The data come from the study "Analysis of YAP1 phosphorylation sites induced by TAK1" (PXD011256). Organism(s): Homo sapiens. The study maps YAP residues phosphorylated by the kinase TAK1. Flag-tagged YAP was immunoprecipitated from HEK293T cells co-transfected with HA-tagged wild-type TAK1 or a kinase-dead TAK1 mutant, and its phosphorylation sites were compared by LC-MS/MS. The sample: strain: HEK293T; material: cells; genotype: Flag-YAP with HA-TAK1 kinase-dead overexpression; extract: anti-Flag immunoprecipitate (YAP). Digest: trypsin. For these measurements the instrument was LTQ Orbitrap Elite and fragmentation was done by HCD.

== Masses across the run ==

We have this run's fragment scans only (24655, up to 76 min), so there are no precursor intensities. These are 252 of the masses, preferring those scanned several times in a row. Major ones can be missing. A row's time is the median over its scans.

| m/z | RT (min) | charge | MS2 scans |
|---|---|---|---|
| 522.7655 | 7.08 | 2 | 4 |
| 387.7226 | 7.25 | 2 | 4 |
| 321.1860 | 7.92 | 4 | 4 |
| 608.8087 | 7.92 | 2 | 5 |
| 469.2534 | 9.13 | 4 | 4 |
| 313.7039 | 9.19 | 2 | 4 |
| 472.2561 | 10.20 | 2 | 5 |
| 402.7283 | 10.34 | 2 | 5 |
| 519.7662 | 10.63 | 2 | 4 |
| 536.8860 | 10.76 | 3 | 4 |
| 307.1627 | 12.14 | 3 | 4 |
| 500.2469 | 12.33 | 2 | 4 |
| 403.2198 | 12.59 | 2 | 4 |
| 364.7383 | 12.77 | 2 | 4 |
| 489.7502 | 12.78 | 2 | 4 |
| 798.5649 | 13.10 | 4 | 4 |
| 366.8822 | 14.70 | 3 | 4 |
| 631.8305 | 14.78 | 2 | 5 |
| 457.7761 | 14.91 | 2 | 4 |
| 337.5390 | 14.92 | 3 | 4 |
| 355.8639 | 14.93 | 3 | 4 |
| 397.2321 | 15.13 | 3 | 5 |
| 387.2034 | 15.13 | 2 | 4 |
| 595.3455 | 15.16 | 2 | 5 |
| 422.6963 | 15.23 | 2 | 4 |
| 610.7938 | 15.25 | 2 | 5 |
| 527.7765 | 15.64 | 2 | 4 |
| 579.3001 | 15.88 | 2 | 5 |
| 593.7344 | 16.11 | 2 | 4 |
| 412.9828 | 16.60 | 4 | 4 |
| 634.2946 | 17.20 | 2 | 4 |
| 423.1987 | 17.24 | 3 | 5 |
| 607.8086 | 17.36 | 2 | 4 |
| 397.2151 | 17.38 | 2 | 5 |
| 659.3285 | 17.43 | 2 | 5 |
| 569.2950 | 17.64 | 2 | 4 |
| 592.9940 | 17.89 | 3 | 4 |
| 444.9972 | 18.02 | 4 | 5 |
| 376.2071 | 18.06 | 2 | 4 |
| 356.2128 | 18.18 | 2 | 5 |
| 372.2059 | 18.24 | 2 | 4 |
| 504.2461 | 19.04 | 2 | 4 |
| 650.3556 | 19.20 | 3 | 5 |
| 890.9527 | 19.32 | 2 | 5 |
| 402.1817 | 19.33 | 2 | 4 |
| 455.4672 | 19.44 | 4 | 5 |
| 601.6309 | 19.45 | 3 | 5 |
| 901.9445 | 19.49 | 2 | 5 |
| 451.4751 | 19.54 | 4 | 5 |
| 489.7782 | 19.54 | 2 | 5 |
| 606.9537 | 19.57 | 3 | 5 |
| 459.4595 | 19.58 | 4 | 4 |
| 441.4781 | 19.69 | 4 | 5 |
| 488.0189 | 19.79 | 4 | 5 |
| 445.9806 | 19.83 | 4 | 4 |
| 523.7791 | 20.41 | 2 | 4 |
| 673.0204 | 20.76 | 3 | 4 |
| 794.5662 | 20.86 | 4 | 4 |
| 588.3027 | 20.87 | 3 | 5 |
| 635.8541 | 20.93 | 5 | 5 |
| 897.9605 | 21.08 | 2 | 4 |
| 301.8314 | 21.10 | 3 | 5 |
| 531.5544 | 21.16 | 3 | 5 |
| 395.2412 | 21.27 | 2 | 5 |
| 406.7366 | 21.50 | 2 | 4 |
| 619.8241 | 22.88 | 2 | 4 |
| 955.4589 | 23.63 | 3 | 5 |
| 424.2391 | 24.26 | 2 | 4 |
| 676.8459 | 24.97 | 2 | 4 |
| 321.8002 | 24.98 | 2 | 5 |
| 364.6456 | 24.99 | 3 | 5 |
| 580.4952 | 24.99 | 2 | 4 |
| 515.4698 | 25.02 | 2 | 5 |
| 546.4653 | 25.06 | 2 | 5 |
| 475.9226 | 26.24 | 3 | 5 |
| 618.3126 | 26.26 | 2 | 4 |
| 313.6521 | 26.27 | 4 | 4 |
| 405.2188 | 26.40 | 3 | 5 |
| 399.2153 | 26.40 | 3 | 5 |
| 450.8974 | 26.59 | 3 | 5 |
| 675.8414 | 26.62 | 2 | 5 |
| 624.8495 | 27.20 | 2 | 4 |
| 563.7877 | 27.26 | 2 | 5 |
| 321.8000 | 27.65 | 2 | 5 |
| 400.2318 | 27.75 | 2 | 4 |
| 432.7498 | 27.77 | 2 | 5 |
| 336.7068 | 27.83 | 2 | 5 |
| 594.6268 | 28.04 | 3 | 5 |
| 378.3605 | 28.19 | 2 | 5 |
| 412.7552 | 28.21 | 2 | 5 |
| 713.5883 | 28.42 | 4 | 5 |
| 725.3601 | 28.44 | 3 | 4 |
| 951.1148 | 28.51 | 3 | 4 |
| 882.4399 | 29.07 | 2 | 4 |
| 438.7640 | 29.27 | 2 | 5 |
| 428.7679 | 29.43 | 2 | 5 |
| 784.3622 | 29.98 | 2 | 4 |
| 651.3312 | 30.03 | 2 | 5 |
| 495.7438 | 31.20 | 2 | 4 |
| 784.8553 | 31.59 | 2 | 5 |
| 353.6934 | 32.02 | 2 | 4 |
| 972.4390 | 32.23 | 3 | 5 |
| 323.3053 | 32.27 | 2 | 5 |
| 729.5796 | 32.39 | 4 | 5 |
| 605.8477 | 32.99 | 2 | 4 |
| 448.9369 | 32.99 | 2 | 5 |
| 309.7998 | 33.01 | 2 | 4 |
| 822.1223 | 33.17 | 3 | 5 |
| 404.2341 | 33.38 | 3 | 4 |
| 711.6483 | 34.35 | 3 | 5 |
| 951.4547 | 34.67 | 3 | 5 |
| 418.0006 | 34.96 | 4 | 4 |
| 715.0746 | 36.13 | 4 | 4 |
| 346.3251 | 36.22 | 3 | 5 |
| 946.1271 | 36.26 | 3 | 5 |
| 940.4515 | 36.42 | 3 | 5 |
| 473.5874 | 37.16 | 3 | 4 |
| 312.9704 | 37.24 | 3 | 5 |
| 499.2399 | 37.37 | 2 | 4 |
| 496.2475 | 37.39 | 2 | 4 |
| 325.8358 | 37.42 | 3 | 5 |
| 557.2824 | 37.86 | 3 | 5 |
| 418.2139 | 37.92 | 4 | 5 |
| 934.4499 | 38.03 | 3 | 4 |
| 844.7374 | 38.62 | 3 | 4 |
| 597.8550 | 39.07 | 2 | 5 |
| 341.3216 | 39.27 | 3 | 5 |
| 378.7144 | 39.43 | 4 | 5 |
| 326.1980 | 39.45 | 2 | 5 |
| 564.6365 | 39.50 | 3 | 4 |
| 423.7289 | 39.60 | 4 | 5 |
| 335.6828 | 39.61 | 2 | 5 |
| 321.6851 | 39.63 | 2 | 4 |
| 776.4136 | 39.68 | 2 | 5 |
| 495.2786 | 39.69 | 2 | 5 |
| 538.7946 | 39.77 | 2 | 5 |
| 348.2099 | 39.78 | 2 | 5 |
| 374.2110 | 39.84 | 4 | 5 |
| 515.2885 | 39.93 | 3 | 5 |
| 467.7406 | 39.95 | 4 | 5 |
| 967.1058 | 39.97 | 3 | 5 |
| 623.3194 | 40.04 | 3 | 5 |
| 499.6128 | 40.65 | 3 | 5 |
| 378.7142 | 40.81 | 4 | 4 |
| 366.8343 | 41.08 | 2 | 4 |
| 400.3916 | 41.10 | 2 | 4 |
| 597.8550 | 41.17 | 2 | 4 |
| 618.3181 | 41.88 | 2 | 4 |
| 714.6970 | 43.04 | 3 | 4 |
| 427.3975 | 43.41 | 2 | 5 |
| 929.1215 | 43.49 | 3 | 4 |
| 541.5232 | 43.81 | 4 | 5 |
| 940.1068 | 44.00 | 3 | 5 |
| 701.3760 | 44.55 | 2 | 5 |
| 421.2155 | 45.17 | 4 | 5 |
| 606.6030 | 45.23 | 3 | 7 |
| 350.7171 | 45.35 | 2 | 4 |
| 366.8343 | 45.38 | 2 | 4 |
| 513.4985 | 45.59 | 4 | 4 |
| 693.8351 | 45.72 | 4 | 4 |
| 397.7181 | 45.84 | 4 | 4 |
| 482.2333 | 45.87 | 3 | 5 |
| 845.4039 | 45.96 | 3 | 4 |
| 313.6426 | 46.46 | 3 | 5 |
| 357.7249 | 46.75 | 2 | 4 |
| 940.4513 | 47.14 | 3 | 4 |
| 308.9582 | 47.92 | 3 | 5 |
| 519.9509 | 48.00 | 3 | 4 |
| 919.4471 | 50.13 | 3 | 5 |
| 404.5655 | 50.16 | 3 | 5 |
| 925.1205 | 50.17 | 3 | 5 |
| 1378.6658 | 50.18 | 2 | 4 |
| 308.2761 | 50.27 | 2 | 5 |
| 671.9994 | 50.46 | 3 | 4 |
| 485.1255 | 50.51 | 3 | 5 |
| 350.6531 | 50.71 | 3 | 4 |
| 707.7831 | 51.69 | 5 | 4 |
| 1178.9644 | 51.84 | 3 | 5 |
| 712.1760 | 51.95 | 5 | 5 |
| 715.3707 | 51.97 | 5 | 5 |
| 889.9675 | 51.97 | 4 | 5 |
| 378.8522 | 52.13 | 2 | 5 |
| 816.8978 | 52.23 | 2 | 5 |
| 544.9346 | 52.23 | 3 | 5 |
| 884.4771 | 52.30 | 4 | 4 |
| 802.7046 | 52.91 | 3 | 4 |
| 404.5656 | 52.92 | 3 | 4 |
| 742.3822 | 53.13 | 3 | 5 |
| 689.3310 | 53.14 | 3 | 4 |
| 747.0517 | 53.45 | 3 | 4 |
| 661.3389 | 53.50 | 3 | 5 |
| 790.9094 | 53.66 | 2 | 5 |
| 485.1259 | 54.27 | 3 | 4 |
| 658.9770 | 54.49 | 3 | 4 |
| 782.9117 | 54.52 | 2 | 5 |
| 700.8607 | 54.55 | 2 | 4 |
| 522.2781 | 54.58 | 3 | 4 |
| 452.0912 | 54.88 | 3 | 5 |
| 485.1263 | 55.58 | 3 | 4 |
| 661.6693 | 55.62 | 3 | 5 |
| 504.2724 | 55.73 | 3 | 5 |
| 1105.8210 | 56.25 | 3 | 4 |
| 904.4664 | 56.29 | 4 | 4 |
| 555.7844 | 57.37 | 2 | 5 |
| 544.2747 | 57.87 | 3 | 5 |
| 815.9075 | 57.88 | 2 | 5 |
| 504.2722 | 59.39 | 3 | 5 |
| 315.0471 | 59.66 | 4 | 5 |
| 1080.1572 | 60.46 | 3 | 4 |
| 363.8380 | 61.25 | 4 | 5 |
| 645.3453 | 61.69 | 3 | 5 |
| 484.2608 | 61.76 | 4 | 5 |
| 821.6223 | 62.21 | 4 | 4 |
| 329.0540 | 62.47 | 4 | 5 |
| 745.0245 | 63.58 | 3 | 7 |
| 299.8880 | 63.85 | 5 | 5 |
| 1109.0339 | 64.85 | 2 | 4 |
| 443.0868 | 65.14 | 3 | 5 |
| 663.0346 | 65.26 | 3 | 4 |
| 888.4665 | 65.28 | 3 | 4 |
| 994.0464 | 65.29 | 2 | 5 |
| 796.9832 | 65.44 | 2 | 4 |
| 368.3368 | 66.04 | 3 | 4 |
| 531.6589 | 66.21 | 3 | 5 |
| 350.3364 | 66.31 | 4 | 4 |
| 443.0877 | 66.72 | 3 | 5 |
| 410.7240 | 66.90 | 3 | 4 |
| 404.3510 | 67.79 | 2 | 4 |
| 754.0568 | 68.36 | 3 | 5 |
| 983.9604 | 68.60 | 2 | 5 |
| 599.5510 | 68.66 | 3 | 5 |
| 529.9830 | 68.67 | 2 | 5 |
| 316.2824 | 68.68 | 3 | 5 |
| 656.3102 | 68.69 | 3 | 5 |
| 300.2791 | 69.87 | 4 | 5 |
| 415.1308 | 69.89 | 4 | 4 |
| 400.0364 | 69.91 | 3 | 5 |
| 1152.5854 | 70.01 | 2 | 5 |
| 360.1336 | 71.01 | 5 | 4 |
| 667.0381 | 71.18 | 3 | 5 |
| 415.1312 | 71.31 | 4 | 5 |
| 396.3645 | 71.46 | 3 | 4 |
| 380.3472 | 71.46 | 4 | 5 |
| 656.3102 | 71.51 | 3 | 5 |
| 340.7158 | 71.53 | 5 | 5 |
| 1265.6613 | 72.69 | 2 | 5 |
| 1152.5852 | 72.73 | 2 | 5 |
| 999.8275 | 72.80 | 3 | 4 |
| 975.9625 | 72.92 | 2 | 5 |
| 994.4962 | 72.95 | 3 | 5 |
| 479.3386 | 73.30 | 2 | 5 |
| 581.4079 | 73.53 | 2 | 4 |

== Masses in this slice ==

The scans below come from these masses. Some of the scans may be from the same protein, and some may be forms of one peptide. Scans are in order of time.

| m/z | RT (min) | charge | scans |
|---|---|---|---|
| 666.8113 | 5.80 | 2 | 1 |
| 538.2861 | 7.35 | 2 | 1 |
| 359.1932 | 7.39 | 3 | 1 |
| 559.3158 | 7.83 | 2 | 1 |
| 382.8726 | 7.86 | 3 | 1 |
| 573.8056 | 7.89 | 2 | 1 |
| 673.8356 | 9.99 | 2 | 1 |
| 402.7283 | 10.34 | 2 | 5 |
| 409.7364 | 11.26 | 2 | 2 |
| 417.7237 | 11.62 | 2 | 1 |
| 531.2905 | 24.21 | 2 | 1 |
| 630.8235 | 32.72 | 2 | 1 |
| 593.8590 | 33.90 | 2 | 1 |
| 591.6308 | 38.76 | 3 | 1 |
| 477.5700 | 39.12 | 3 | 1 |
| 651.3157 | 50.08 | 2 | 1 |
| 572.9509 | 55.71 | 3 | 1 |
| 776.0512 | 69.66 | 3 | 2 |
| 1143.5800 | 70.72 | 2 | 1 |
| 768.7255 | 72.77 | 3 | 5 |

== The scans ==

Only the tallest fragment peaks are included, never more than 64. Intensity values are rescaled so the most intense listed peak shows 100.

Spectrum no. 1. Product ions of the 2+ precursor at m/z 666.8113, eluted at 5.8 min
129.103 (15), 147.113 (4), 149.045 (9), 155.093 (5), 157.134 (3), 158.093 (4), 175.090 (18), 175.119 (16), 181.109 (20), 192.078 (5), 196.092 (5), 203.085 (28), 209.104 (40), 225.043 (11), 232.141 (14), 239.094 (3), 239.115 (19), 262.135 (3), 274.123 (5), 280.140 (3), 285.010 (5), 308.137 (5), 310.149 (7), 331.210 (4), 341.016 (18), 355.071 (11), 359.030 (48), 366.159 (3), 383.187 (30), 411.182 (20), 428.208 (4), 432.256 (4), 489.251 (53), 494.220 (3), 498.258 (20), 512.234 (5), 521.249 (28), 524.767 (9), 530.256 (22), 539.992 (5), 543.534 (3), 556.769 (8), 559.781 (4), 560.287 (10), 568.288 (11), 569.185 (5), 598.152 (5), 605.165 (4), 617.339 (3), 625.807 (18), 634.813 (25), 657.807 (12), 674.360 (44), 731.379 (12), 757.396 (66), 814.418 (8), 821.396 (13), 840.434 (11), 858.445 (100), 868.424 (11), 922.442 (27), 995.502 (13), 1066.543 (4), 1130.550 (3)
Fragment assignments: 175.119 y1 +R | 232.141 y2 +G | 331.210 y3 +V | 432.256 y4 +T | 617.339 y6 +NA | 674.360 y7 +G | 821.396 y8 +M[Oxidation] | 922.442 y9 +T | 530.256 y10++ +H | 1130.550 y11 +A | 203.085 b2 +MA | 274.123 b3 +A | 411.182 b4 +H | 512.234 b5 +T | 158.093 y1-NH3 | 757.396 y8-CH4SO | 858.445 y9-CH4SO | 995.502 y10-CH4SO | 498.258 y10-CH4SO++ | 521.249 y10-H2O++ | 1066.543 y11-CH4SO | 556.769 y11-H2O++ | 494.220 b5-H2O | 175.090 a2 | 383.187 a4 | 634.813 parent-CH4SO++ | 657.807 parent-H2O++ | 280.140 internal AAH | 310.149 internal AHT
Putative peptide: MAAHTM[Oxidation]GNATVGR
Probability: 99%

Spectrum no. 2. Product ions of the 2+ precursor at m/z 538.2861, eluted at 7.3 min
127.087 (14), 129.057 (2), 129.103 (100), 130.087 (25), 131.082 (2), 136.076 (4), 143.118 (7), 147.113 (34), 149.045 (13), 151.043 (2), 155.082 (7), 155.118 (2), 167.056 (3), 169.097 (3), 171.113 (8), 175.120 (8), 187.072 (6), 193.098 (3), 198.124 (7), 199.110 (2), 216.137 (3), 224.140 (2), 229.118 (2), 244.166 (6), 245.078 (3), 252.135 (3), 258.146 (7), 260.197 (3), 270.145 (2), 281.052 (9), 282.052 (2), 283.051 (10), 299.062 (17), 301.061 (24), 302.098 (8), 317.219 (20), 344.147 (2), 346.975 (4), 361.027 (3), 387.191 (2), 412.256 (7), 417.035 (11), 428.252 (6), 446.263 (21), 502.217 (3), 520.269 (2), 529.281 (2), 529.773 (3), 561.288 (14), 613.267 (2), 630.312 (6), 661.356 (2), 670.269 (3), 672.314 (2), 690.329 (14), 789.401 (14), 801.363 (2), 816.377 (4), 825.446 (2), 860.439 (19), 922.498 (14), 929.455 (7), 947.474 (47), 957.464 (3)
Fragment assignments: 147.113 y1 +K | 260.197 y2 +L | 317.219 y3 +G | 446.263 y4 +E | 561.288 y5 +D | 690.329 y6 +E | 789.401 y7 +V | 860.439 y8 +A | 947.474 y9 +S | 216.137 b2 +KS | 258.146 b5++ +AVE | 630.312 b6 +D | 816.377 b8 +EG | 929.455 b9 +L | 129.103 y1-H2O | 130.087 y1-NH3 | 428.252 y4-H2O | 198.124 b2-H2O | 199.110 b2-NH3 | 270.145 b3-NH3 | 529.281 parent-H2O++ | 529.773 parent-NH3++ | 143.118 internal AV-CO | 171.113 internal AV | 187.072 internal EG | 229.118 internal VE | 245.078 internal ED | 302.098 internal DEG | 344.147 internal VED | 387.191 internal SAVE
Putative peptide: KSAVEDEGLK
Probability: 99%

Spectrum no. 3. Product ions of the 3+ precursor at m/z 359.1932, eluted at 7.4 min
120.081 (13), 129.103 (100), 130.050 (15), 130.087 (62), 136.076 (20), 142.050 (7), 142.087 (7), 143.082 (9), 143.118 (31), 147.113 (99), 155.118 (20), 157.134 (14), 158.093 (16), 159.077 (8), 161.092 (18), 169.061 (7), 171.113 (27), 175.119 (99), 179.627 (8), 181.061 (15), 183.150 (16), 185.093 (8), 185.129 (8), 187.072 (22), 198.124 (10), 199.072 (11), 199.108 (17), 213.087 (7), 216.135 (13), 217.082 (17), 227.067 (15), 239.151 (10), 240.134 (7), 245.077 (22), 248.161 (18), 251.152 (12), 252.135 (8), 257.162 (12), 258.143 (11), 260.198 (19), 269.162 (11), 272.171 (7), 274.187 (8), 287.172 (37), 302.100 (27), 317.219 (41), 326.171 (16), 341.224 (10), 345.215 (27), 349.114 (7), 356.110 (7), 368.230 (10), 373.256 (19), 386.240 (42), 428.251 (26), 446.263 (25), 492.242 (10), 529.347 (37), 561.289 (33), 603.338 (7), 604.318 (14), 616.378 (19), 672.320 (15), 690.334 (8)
Same neutral mass as scan 2, in a different charge state and at about the same time. Recurring here: that scan's b2, b5++, y1, y2, y3, y4, y5 and y6.
Fragment assignments: 147.113 y1 +K | 260.198 y2 +L | 317.219 y3 +G | 446.263 y4 +E | 561.289 y5 +D | 690.334 y6 +E | 216.135 b2 +KS | 287.172 b3 +A | 386.240 b4 +V | 258.143 b5++ +E | 129.103 y1-H2O | 130.087 y1-NH3 | 428.251 y4-H2O | 672.320 y6-H2O | 198.124 b2-H2O | 199.108 b2-NH3 | 269.162 b3-H2O | 368.230 b4-H2O | 302.100 internal DEG
Putative peptide: KSAVEDEGLK
Probability: 99%

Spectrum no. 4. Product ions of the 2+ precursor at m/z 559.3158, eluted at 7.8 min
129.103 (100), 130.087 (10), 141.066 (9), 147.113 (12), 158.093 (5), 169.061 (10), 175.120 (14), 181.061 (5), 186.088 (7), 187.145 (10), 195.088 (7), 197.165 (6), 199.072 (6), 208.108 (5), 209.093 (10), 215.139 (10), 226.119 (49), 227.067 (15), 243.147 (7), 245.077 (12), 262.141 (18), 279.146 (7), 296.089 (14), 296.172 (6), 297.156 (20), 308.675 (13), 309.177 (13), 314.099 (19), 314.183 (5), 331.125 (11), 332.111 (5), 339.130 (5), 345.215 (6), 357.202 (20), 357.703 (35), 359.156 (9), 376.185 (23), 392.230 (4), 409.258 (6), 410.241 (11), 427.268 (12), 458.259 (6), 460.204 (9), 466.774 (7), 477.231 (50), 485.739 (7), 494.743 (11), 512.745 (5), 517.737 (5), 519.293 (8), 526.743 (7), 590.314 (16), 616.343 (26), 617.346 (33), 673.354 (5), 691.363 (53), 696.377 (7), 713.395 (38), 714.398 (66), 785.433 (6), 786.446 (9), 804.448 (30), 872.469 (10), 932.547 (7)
Fragment assignments: 147.113 y1 +K | 262.141 y2 +D | 376.185 y3 +N | 477.231 y4 +T | 590.314 y5 +I | 691.363 y6 +T | 804.448 y7 +I | 932.547 y8 +K | 466.774 y8++ | 186.088 b2 +AN | 314.183 b3 +K | 427.268 b4 +I | 129.103 y1-H2O | 130.087 y1-NH3 | 359.156 y3-NH3 | 460.204 y4-NH3 | 673.354 y6-H2O | 786.446 y7-H2O | 458.259 y8-NH3++ | 169.061 b2-NH3 | 296.172 b3-H2O | 297.156 b3-NH3 | 409.258 b4-H2O | 410.241 b4-NH3 | 158.093 a2 | 331.125 internal TND
Putative peptide: ANKITITNDK
Probability: 99%
Probably mixed in: EDSAPPSSVAR [z=2] - 175.120 y1 | 245.077 b2 | 332.111 b3 | 519.293 y5 | 616.343 y6 | 713.395 y7

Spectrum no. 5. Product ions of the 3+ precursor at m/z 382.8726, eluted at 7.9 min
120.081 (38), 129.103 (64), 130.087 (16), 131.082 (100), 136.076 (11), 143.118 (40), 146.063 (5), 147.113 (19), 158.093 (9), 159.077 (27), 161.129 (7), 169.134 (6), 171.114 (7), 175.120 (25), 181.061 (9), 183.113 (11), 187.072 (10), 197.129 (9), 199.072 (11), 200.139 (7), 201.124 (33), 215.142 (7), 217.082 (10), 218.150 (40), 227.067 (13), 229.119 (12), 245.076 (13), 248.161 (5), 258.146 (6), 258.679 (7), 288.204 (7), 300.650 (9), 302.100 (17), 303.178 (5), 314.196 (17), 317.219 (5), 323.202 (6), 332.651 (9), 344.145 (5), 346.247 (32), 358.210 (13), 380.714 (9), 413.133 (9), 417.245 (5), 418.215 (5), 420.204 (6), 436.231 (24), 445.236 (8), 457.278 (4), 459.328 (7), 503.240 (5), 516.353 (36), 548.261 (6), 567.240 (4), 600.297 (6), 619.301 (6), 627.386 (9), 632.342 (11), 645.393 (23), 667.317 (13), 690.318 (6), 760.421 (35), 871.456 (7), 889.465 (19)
Fragment assignments: 161.129 y1 +K[Methyl] | 218.150 y2 +G | 346.247 y3 +K | 459.328 y4 +L | 516.353 y5 +G | 258.679 y5++ | 645.393 y6 +E | 323.202 y6++ | 760.421 y7 +D | 380.714 y7++ | 889.465 y8 +E | 445.236 y8++ | 159.077 b2 +SA | 258.146 b3 +V | 143.118 y1-H2O | 200.139 y2-H2O | 201.124 y2-NH3 | 627.386 y6-H2O | 314.196 y6-H2O++ | 871.456 y8-H2O | 436.231 y8-H2O++ | 131.082 a2 | 171.114 internal AV | 187.072 internal EG | 217.082 internal ED-CO | 227.067 internal ED-H2O | 229.119 internal VE | 245.076 internal ED | 302.100 internal DEG | 344.145 internal VED
Putative peptide: SAVEDEGLKGK[Methyl]
Probability: 30%

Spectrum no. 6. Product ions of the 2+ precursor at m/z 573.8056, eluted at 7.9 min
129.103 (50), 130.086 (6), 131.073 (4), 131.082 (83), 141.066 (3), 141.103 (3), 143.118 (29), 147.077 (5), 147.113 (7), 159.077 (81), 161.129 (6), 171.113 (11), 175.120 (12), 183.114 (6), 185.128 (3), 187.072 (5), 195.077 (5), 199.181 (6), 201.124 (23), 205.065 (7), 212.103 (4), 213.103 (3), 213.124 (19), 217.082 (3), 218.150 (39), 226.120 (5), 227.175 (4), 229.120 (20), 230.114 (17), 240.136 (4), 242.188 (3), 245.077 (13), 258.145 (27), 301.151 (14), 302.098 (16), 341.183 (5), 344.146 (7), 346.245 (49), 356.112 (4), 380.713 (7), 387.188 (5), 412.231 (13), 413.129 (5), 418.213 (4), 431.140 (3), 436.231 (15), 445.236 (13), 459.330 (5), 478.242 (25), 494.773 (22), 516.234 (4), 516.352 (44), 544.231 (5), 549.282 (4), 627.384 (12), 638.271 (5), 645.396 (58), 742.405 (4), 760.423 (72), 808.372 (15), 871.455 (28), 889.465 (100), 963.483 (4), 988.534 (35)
Fragment assignments: 161.129 y1 +K[Methyl] | 218.150 y2 +G | 346.245 y3 +K | 459.330 y4 +L | 516.352 y5 +G | 645.396 y6 +E | 760.423 y7 +D | 380.713 y7++ | 889.465 y8 +E | 445.236 y8++ | 988.534 y9 +V | 494.773 y9++ | 159.077 b2 +SA | 258.145 b3 +V | 387.188 b4 +E | 143.118 y1-H2O | 201.124 y2-NH3 | 627.384 y6-H2O | 742.405 y7-H2O | 871.455 y8-H2O | 436.231 y8-H2O++ | 141.066 b2-H2O | 240.136 b3-H2O | 131.082 a2 | 171.113 internal AV | 187.072 internal EG | 217.082 internal ED-CO | 229.120 internal VE | 242.188 internal LK | 245.077 internal ED | 302.098 internal DEG | 344.146 internal VED | 431.140 internal EDEG
Putative peptide: SAVEDEGLKGK[Methyl]
Probability: 20%
Also possible: SAVEDEGLK[Methyl]GK - 10%
Localization is not certain.

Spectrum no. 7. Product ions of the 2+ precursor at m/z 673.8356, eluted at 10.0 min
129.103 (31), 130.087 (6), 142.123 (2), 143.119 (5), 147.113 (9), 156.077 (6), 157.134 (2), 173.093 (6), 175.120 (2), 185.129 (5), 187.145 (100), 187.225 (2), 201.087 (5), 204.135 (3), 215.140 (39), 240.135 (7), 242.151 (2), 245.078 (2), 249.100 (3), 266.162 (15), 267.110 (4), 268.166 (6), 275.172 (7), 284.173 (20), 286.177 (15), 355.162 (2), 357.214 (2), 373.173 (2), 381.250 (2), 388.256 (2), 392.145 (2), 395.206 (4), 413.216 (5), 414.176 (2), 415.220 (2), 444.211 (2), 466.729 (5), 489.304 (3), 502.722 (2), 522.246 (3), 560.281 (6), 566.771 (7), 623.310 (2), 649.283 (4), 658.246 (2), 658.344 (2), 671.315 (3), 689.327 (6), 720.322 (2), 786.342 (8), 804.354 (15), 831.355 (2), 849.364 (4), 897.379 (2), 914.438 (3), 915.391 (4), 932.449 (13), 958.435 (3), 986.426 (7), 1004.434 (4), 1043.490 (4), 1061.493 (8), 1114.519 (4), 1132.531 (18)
Fragment assignments: 147.113 y1 +K | 284.173 y2 +H | 413.216 y3 +E | 560.281 y4 +F | 689.327 y5 +E | 804.354 y6 +D | 932.449 y7 +K | 466.729 y7++ | 1061.493 y8 +E | 1132.531 y9 +A | 566.771 y9++ | 623.310 y10++ +L | 215.140 b2 +TL | 286.177 b3 +A | 415.220 b4 +E | 658.344 b6 +KD | 129.103 y1-H2O | 130.087 y1-NH3 | 266.162 y2-H2O | 395.206 y3-H2O | 671.315 y5-H2O | 786.342 y6-H2O | 914.438 y7-H2O | 1043.490 y8-H2O | 522.246 y8-H2O++ | 1114.519 y9-H2O | 268.166 b3-H2O | 187.145 a2 | 157.134 internal LA-CO | 173.093 internal AE-CO | 185.129 internal LA | 201.087 internal AE | 245.078 internal DE | 249.100 internal EH-H2O | 267.110 internal EH | 355.162 internal EKD-H2O | 373.173 internal EKD | 392.145 internal DEF | 414.176 internal FEH | 444.211 internal AEKD
Putative peptide: TLAEKDEFEHK
Probability: 99%

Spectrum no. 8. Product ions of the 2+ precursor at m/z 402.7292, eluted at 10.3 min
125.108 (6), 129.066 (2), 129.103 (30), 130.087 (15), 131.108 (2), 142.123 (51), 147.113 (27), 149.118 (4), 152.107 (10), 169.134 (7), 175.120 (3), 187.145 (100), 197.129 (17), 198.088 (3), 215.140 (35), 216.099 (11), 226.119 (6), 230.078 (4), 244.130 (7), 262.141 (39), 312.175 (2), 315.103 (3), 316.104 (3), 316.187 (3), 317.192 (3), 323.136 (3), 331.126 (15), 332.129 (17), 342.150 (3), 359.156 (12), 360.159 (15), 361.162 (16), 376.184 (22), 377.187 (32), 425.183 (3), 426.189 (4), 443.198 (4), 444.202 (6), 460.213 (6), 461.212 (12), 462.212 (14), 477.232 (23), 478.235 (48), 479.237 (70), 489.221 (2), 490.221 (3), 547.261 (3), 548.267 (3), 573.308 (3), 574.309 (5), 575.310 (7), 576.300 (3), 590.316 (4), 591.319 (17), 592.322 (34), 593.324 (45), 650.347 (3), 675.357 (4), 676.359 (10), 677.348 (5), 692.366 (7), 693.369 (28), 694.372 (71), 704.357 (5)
Against scan 4, this peptide measures about 313.17 Da lighter. Shared peaks include scan 4's y1, y2, y3, y4 and y5.
Fragment assignments: 147.113 y1 +K | 262.141 y2 +D | 376.184 y3 +N | 477.232 y4 +T | 590.316 y5 +I | 215.140 b2 +IT | 129.103 y1-H2O | 130.087 y1-NH3 | 244.130 y2-H2O | 359.156 y3-NH3 | 197.129 b2-H2O | 187.145 a2 | 316.187 internal TIT | 331.126 internal TND
Putative peptide: ITITNDK
Probability: 99%

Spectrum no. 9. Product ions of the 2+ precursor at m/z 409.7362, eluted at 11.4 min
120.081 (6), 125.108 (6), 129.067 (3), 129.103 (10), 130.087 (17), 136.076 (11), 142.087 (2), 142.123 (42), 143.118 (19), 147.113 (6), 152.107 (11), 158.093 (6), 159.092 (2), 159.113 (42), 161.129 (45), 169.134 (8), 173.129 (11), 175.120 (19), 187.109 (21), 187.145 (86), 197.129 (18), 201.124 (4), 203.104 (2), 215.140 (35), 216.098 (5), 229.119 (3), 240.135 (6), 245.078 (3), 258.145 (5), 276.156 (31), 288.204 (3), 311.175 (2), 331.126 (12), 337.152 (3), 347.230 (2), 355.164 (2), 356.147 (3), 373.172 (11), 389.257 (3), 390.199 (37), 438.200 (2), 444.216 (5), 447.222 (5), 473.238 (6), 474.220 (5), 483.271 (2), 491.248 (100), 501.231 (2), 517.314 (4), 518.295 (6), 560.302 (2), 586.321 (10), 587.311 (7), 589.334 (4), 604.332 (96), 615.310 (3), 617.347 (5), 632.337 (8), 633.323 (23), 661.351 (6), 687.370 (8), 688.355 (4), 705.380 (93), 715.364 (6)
Fragment assignments: -
Putative peptide: not identified

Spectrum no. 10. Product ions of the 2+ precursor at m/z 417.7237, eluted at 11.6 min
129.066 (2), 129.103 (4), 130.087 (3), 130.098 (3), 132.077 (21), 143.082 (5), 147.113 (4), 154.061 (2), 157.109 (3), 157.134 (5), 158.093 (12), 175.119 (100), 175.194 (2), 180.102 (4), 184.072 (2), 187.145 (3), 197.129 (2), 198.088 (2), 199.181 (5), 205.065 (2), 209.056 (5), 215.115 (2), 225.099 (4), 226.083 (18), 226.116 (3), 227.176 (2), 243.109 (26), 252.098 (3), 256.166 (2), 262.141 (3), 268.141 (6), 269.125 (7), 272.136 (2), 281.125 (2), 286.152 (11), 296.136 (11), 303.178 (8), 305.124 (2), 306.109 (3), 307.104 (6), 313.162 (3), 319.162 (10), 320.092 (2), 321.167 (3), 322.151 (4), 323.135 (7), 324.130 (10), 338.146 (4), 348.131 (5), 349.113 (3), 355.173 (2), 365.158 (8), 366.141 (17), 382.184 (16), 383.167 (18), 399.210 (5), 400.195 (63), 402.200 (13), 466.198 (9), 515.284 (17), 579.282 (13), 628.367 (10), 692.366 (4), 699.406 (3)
Fragment assignments: 147.113 y1 +K | 262.141 y2 +D | 319.162 y3 +G | 466.198 y4 +M[Oxidation] | 579.282 y5 +L | 692.366 y6 +I | 143.082 b2 +AA | 256.166 b3 +I | 129.103 y1-H2O | 130.087 y1-NH3 | 402.200 y4-CH4SO | 515.284 y5-CH4SO | 628.367 y6-CH4SO | 699.406 y7-CH4SO
Putative peptide: AAILM[Oxidation]GDK
Probability: 90%

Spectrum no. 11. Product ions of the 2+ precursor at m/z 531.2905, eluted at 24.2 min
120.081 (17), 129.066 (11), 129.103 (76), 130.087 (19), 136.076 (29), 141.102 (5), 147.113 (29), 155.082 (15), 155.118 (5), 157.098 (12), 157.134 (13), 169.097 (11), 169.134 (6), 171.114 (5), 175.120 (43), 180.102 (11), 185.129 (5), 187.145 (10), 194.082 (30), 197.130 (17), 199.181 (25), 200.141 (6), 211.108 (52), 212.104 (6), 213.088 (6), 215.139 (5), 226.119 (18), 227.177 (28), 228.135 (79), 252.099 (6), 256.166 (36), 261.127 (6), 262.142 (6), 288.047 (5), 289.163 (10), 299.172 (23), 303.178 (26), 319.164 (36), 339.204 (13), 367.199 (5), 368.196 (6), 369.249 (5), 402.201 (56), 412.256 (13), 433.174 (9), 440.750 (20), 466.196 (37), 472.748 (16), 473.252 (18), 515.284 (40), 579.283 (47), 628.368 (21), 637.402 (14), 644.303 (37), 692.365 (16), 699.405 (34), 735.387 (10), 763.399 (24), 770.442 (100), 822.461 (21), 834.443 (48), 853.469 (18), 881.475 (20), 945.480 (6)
Relative to scan 10, this peptide measures about 227.13 Da heavier. The peaks in common include that scan's y1, y2, y3, y4, y5 and y6.
Fragment assignments: 147.113 y1 +K | 262.142 y2 +D | 319.164 y3 +G | 466.196 y4 +M[Oxidation] | 579.283 y5 +L | 692.365 y6 +I | 763.399 y7 +A | 834.443 y8 +A | 228.135 b2 +VQ | 299.172 b3 +A | 129.103 y1-H2O | 130.087 y1-NH3 | 402.201 y4-CH4SO | 515.284 y5-CH4SO | 628.368 y6-CH4SO | 699.405 y7-CH4SO | 770.442 y8-CH4SO | 945.480 y9-NH3 | 472.748 y9-H2O++ | 211.108 b2-NH3 | 200.141 a2 | 256.166 internal AAI | 369.249 internal AAIL | 433.174 internal LM[Oxidation]GD | 473.252 y9-H2O++ isotope
Putative peptide: VQAAILM[Oxidation]GDK
Probability: 99%

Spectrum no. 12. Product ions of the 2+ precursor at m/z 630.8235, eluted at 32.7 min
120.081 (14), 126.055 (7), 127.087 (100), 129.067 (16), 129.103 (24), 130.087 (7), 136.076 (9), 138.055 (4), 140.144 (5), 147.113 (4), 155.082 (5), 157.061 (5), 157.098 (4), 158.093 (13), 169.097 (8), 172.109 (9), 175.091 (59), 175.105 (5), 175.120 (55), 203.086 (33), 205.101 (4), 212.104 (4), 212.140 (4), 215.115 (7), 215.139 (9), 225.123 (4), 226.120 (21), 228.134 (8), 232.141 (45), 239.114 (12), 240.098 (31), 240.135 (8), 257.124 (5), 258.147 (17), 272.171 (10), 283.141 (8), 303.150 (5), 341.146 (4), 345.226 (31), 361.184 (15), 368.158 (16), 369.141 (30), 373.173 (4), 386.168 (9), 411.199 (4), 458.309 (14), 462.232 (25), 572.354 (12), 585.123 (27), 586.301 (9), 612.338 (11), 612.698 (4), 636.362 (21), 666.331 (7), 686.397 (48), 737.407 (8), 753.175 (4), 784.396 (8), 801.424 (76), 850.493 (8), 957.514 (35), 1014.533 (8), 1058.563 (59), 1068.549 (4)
Fragment assignments: 175.120 y1 +R | 232.141 y2 +G | 345.226 y3 +L | 458.309 y4 +L | 572.354 y5 +N | 686.397 y6 +N | 801.424 y7 +D | 957.514 y8 +K[Formyl] | 1058.563 y9 +T | 203.086 b2 +AM | 158.093 y1-NH3 | 215.115 y2-NH3 | 784.396 y7-NH3 | 586.301 y10-H2O++ | 175.091 a2 | 228.134 internal NL | 240.135 internal TK[Formyl]-H2O | 258.147 internal TK[Formyl] | 373.173 internal TK[Formyl]D | 386.168 internal K[Formyl]DN
Putative peptide: AMTK[Formyl]DNNLLGR
Probability: 90%

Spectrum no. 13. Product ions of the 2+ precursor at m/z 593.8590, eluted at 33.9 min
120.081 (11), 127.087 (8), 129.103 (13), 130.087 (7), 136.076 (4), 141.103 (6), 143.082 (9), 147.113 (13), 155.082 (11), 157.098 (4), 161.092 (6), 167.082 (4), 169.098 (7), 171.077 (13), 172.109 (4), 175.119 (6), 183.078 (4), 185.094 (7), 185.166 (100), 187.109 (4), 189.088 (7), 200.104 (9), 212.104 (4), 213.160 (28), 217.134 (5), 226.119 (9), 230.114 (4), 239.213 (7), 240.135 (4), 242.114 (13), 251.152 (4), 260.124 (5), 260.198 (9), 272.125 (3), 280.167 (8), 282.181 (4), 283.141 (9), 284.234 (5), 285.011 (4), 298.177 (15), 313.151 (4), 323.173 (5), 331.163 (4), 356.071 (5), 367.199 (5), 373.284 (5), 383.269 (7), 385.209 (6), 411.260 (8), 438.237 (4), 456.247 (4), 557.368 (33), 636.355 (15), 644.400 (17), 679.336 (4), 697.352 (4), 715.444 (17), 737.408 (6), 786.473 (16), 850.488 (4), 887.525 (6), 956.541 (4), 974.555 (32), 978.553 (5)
Fragment assignments: 147.113 y1 +K | 260.198 y2 +I | 373.284 y3 +L | 557.368 y5 +PS | 644.400 y6 +S | 715.444 y7 +A | 786.473 y8 +A | 887.525 y9 +T | 974.555 y10 +S | 213.160 b2 +LV | 129.103 y1-H2O | 130.087 y1-NH3 | 956.541 y10-H2O | 282.181 b3-H2O | 185.166 a2 | 143.082 internal AA | 157.098 internal SP-CO | 161.092 internal ST-CO | 167.082 internal SP-H2O | 169.098 internal VS-H2O | 171.077 internal ST-H2O | 185.094 internal SP | 187.109 internal VS | 189.088 internal ST | 212.104 internal AAS-H2O | 230.114 internal AAS | 242.114 internal STA-H2O | 260.124 internal STA | 272.125 internal SPS | 280.167 internal PSL-H2O | 298.177 internal PSL | 331.163 internal STAA | 385.209 internal SPSL | 411.260 internal PSLI
Putative peptide: LVSTAASPSLIK
Probability: 99%

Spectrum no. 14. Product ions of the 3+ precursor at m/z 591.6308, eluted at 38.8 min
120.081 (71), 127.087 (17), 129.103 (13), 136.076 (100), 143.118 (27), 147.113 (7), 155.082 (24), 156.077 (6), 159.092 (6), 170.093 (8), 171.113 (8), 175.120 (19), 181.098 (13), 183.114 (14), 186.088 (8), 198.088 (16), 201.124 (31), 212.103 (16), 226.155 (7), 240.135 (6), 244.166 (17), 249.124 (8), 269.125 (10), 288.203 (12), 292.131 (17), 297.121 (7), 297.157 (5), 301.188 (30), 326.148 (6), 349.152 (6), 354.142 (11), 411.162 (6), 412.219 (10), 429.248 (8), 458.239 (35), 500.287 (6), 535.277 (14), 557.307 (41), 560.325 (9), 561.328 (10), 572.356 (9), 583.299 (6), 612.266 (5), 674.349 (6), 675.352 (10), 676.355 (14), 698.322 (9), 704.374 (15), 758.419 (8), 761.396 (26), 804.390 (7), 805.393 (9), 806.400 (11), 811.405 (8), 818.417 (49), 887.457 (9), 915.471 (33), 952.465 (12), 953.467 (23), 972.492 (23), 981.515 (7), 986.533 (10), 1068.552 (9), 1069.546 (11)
Fragment assignments: 147.113 y1 +K | 244.166 y2 +P | 301.188 y3 +G | 429.248 y4 +Q | 500.287 y5 +A | 557.307 y6 +G | 704.374 y7 +F | 761.396 y8 +G | 818.417 y9 +G | 915.471 y10 +P | 458.239 y10++ | 972.492 y11 +G | 1069.546 y12 +P | 535.277 y12++ | 171.113 b2 +GL | 129.103 y1-H2O | 226.155 y2-H2O | 412.219 y4-NH3 | 143.118 a2 | 127.087 internal GP-CO | 155.082 internal GP | 186.088 internal QG | 212.103 internal GGP | 269.125 internal GGPG | 292.131 internal YQ | 349.152 internal YQG | 120.081 immonium F | 136.076 immonium Y
Putative peptide: GLYQGAGGPGPGGFGAQGPK
Probability: 99%

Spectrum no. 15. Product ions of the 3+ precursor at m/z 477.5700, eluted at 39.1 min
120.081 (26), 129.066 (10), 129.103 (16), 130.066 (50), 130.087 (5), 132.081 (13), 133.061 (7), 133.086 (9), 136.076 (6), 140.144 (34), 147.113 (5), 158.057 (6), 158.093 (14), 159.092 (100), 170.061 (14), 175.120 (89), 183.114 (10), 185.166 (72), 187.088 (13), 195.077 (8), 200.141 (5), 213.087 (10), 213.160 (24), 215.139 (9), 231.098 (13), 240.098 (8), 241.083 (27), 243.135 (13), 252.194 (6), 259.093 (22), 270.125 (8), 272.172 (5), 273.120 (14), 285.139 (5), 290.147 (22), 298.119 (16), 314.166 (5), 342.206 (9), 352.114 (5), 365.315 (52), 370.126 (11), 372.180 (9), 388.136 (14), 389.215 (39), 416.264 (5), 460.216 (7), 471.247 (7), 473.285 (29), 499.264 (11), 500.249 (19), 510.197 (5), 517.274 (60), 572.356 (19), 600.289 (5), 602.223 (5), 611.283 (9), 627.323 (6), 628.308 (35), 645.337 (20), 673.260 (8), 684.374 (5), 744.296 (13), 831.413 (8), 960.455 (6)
Fragment assignments: 175.120 y1 +R | 290.147 y2 +D | 389.215 y3 +V | 517.274 y4 +Q | 645.337 y5 +Q | 831.413 y6 +W | 960.455 y7 +E | 213.160 b2 +VI | 342.206 b3 +E | 471.247 b4 +E | 600.289 b5 +E | 158.093 y1-NH3 | 273.120 y2-NH3 | 499.264 y4-H2O | 500.249 y4-NH3 | 627.323 y5-H2O | 628.308 y5-NH3 | 314.166 y5-H2O++ | 185.166 a2 | 215.139 internal IE-CO | 231.098 internal EE-CO | 241.083 internal EE-H2O | 243.135 internal IE | 259.093 internal EE | 370.126 internal EEE-H2O | 372.180 internal IEE | 388.136 internal EEE | 159.092 immonium W
Putative peptide: VIEEEWQQVDR
Probability: 99%

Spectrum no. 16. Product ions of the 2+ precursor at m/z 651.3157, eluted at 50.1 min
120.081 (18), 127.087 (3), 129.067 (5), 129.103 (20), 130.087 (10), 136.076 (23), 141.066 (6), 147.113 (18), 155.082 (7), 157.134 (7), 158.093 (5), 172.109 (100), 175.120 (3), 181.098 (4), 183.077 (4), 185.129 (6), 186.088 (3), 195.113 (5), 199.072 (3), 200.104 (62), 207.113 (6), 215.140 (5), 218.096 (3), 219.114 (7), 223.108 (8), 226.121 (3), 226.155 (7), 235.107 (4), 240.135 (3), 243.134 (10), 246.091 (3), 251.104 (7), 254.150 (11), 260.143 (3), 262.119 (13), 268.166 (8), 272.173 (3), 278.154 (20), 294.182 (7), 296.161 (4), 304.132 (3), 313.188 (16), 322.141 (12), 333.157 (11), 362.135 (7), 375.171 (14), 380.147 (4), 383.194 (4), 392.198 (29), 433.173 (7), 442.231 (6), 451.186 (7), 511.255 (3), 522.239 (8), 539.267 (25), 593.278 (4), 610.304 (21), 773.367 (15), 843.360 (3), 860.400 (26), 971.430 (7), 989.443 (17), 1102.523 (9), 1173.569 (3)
Fragment assignments: -
Putative peptide: none found

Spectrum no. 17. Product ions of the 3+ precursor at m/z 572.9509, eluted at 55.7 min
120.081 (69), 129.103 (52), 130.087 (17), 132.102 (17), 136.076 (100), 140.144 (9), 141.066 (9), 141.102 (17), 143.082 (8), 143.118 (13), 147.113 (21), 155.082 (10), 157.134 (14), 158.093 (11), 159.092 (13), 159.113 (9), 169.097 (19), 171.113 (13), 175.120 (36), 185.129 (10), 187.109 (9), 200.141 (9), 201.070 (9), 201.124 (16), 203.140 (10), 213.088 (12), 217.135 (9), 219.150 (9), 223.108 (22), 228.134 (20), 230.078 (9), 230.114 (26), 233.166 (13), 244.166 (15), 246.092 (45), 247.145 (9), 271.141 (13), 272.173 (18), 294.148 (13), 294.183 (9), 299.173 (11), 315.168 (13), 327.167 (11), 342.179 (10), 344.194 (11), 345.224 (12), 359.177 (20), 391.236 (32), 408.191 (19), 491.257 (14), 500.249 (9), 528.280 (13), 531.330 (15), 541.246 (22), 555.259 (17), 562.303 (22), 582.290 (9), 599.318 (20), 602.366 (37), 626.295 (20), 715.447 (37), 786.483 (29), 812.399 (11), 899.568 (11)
Fragment assignments: 147.113 y1 +K | 294.148 y2 +M[Oxidation] | 408.191 y3 +N | 555.259 y4 +F | 626.295 y5 +A | 187.109 b2 +VS | 528.280 b5 +AK[Formyl]N | 599.318 b6 +A | 129.103 y1-H2O | 130.087 y1-NH3 | 344.194 y3-CH4SO | 562.303 y5-CH4SO | 812.399 y7-CH4SO | 169.097 b2-H2O | 582.290 b6-NH3 | 159.113 a2 | 299.173 internal NAL | 315.168 internal SAK[Formyl] | 342.179 internal AK[Formyl]N | 120.081 immonium F | 136.076 immonium Y
Putative peptide: VSAK[Formyl]NALESYAFNM[Oxidation]K
Probability: 75%
Also possible: [Formyl]-VSAKNALESYAFNM[Oxidation]K - 10%
Localization is not certain.

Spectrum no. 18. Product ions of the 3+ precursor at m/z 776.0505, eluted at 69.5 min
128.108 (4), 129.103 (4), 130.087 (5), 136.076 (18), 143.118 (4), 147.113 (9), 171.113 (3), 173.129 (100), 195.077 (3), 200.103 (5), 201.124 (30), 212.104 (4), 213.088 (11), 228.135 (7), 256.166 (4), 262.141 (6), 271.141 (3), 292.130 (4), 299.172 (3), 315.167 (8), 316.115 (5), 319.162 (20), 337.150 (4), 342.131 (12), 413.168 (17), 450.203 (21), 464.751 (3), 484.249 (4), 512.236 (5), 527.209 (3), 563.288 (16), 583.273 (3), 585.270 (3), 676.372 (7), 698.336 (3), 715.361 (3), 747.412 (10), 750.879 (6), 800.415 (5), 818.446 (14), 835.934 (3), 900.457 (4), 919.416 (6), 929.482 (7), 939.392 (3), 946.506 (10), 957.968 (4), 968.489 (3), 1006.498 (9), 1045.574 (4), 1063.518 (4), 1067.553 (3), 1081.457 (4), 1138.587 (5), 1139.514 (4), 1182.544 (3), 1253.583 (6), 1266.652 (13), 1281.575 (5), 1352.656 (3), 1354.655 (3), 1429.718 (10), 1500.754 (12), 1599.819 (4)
Fragment assignments: -
Putative peptide: no reliable match

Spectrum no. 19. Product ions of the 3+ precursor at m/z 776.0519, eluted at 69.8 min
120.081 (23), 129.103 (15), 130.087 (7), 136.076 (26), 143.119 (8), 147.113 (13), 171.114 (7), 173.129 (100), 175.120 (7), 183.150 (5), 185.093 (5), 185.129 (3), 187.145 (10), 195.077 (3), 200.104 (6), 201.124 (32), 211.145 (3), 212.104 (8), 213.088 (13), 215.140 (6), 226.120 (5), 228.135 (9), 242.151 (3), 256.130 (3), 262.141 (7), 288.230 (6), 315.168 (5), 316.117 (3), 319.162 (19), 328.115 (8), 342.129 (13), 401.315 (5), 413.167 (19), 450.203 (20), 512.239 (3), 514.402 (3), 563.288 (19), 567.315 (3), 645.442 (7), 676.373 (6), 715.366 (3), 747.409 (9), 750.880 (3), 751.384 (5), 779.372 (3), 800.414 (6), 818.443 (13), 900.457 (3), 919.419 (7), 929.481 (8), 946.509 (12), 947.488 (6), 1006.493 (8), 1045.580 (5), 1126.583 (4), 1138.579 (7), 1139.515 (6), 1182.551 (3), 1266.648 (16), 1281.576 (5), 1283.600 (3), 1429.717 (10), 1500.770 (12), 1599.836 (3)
Fragment assignments: -
Putative peptide: no confident match

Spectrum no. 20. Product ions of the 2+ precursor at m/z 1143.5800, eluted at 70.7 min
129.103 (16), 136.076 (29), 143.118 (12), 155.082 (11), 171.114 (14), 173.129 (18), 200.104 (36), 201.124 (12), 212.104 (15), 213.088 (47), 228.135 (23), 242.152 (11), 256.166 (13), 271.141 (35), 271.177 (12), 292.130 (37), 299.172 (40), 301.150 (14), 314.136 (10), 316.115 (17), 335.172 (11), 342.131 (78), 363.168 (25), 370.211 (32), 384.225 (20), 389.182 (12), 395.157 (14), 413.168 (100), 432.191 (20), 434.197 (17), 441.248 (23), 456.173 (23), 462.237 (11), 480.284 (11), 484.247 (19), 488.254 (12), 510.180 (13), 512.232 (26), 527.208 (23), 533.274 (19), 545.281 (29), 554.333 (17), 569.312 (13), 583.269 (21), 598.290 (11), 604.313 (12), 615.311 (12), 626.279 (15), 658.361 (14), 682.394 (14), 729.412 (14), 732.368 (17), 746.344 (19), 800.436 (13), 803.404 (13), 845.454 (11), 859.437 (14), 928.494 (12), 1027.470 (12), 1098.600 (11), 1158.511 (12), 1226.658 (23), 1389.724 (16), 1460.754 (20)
Fragment assignments: 301.150 y3 +GD[Dehydrated]K | 432.191 y4 +M | 545.281 y5 +L | 658.361 y6 +I | 800.436 y8 +AA | 928.494 y9 +Q | 1098.600 y11 +AV | 1226.658 y13 +GA | 1389.724 y14 +Y | 1460.754 y15 +A | 201.124 b2 +SI | 129.103 y1-H2O | 173.129 a2 | 136.076 immonium Y
Putative peptide: SINPDEAVAYGAAVQAAILMGD[Dehydrated]K
Probability: 80%

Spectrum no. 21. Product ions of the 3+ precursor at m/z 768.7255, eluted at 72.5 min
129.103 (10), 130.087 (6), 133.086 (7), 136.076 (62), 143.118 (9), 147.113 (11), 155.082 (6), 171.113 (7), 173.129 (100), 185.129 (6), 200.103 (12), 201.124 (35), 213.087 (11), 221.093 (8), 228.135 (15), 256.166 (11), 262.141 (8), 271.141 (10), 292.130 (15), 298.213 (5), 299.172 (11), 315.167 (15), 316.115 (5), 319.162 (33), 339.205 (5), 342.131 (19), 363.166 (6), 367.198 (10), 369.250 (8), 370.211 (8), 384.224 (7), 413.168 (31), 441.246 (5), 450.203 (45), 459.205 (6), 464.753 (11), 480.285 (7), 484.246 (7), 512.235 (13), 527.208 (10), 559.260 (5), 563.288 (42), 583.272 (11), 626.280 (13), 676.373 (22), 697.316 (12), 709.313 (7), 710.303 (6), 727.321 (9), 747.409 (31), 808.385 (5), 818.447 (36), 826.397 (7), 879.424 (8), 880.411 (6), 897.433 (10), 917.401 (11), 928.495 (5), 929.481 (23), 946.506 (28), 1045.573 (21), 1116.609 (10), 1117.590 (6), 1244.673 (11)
Compared with scan 11, this peptide measures about 1242.59 Da heavier. Recurring here: that scan's y1, y2 and y3.
Fragment assignments: 147.113 y1 +K | 262.141 y2 +D | 319.162 y3 +G | 450.203 y4 +M | 563.288 y5 +L | 676.373 y6 +I | 747.409 y7 +A | 818.447 y8 +A | 946.506 y9 +Q | 1045.573 y10 +V | 1116.609 y11 +A | 1244.673 y13 +GA | 201.124 b2 +SI | 315.167 b3 +N | 727.321 b7 | 826.397 b8 +V | 897.433 b9 +A | 129.103 y1-H2O | 130.087 y1-NH3 | 928.495 y9-H2O | 929.481 y9-NH3 | 464.753 y9-H2O++ | 709.313 b7-H2O | 710.303 b7-NH3 | 808.385 b8-H2O | 879.424 b9-H2O | 880.411 b9-NH3 | 173.129 a2 | 143.118 internal AV-CO | 171.113 internal AV | 185.129 internal AI | 200.103 internal QA | 213.087 internal PD | 221.093 internal YG | 228.135 internal IN | 256.166 internal AAI | 271.141 internal QAA | 292.130 internal AYG | 298.213 internal AIL | 299.172 internal AVQ | 316.115 internal DEA | 342.131 internal PDE | 363.166 internal AYGA | 369.250 internal AAIL | 370.211 internal AAVQ | 384.224 internal QAAI | 413.168 internal PDEA | 512.235 internal PDEAV | 583.272 internal PDEAVA | 136.076 immonium Y
Putative peptide: SINPDEAVAYGAAVQAAILMGDK
Probability: 99%

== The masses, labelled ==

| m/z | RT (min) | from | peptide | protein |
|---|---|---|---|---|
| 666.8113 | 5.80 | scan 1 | MAAHTM[Oxidation]GNATVGR | TMPO |
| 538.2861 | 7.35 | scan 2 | KSAVEDEGLK | HSPA1A |
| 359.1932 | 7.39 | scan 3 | KSAVEDEGLK | HSPA1A |
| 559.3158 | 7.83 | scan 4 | ANKITITNDK | HSPA1A (or a close relative) |
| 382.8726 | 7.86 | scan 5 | SAVEDEGLKGK[Methyl] (only a guess) | HSPA1A, if the peptide is right |
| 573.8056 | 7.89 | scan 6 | SAVEDEGLKGK[Methyl] (only a guess) | HSPA1A, if the peptide is right |
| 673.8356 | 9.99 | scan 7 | TLAEKDEFEHK | HSPA1A |
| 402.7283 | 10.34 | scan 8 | ITITNDK | HSPA1A (or a close relative) |
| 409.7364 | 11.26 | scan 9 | unknown | - |
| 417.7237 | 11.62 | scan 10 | AAILM[Oxidation]GDK | HSPA1A (or a close relative) |
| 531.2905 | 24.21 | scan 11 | VQAAILM[Oxidation]GDK | HSPA1A (or a close relative) |
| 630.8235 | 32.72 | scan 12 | AMTK[Formyl]DNNLLGR | HSPA1A (or a close relative) |
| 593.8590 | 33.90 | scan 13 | LVSTAASPSLIK | TMPO |
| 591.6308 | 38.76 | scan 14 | GLYQGAGGPGPGGFGAQGPK | HSPA1A |
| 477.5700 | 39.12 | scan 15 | VIEEEWQQVDR | TMPO |
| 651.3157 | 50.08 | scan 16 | unknown | - |
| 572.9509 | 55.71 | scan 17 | VSAK[Formyl]NALESYAFNM[Oxidation]K (site uncertain) | HSPA1A |
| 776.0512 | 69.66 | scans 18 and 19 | unknown | - |
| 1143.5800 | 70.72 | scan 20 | SINPDEAVAYGAAVQAAILMGD[Dehydrated]K (uncertain) | HSPA1A (or a close relative), if the peptide is right |
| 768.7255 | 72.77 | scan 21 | SINPDEAVAYGAAVQAAILMGDK | HSPA1A (or a close relative) |

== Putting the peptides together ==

- Scans 1, 13 and 15: 3 peptides of Lamina-associated polypeptide 2, isoform alpha (TMPO, P42166). These scans cover residues 304-315, 501-511 and 638-650 of its 694 residues.
- Scans 2, 3, 4, 7, 8, 10, 11, 12, 14, 17 and 21: 10 peptides of Heat shock 70 kDa protein 1A (HSPA1A, P0DMV8). These scans cover residues 362-384, 448-458, 498-507, 536-559, 585-595 and 609-628 of its 641 residues. 6 of the peptides could also come from a close relative. Scans 5, 6 and 20 may belong here too.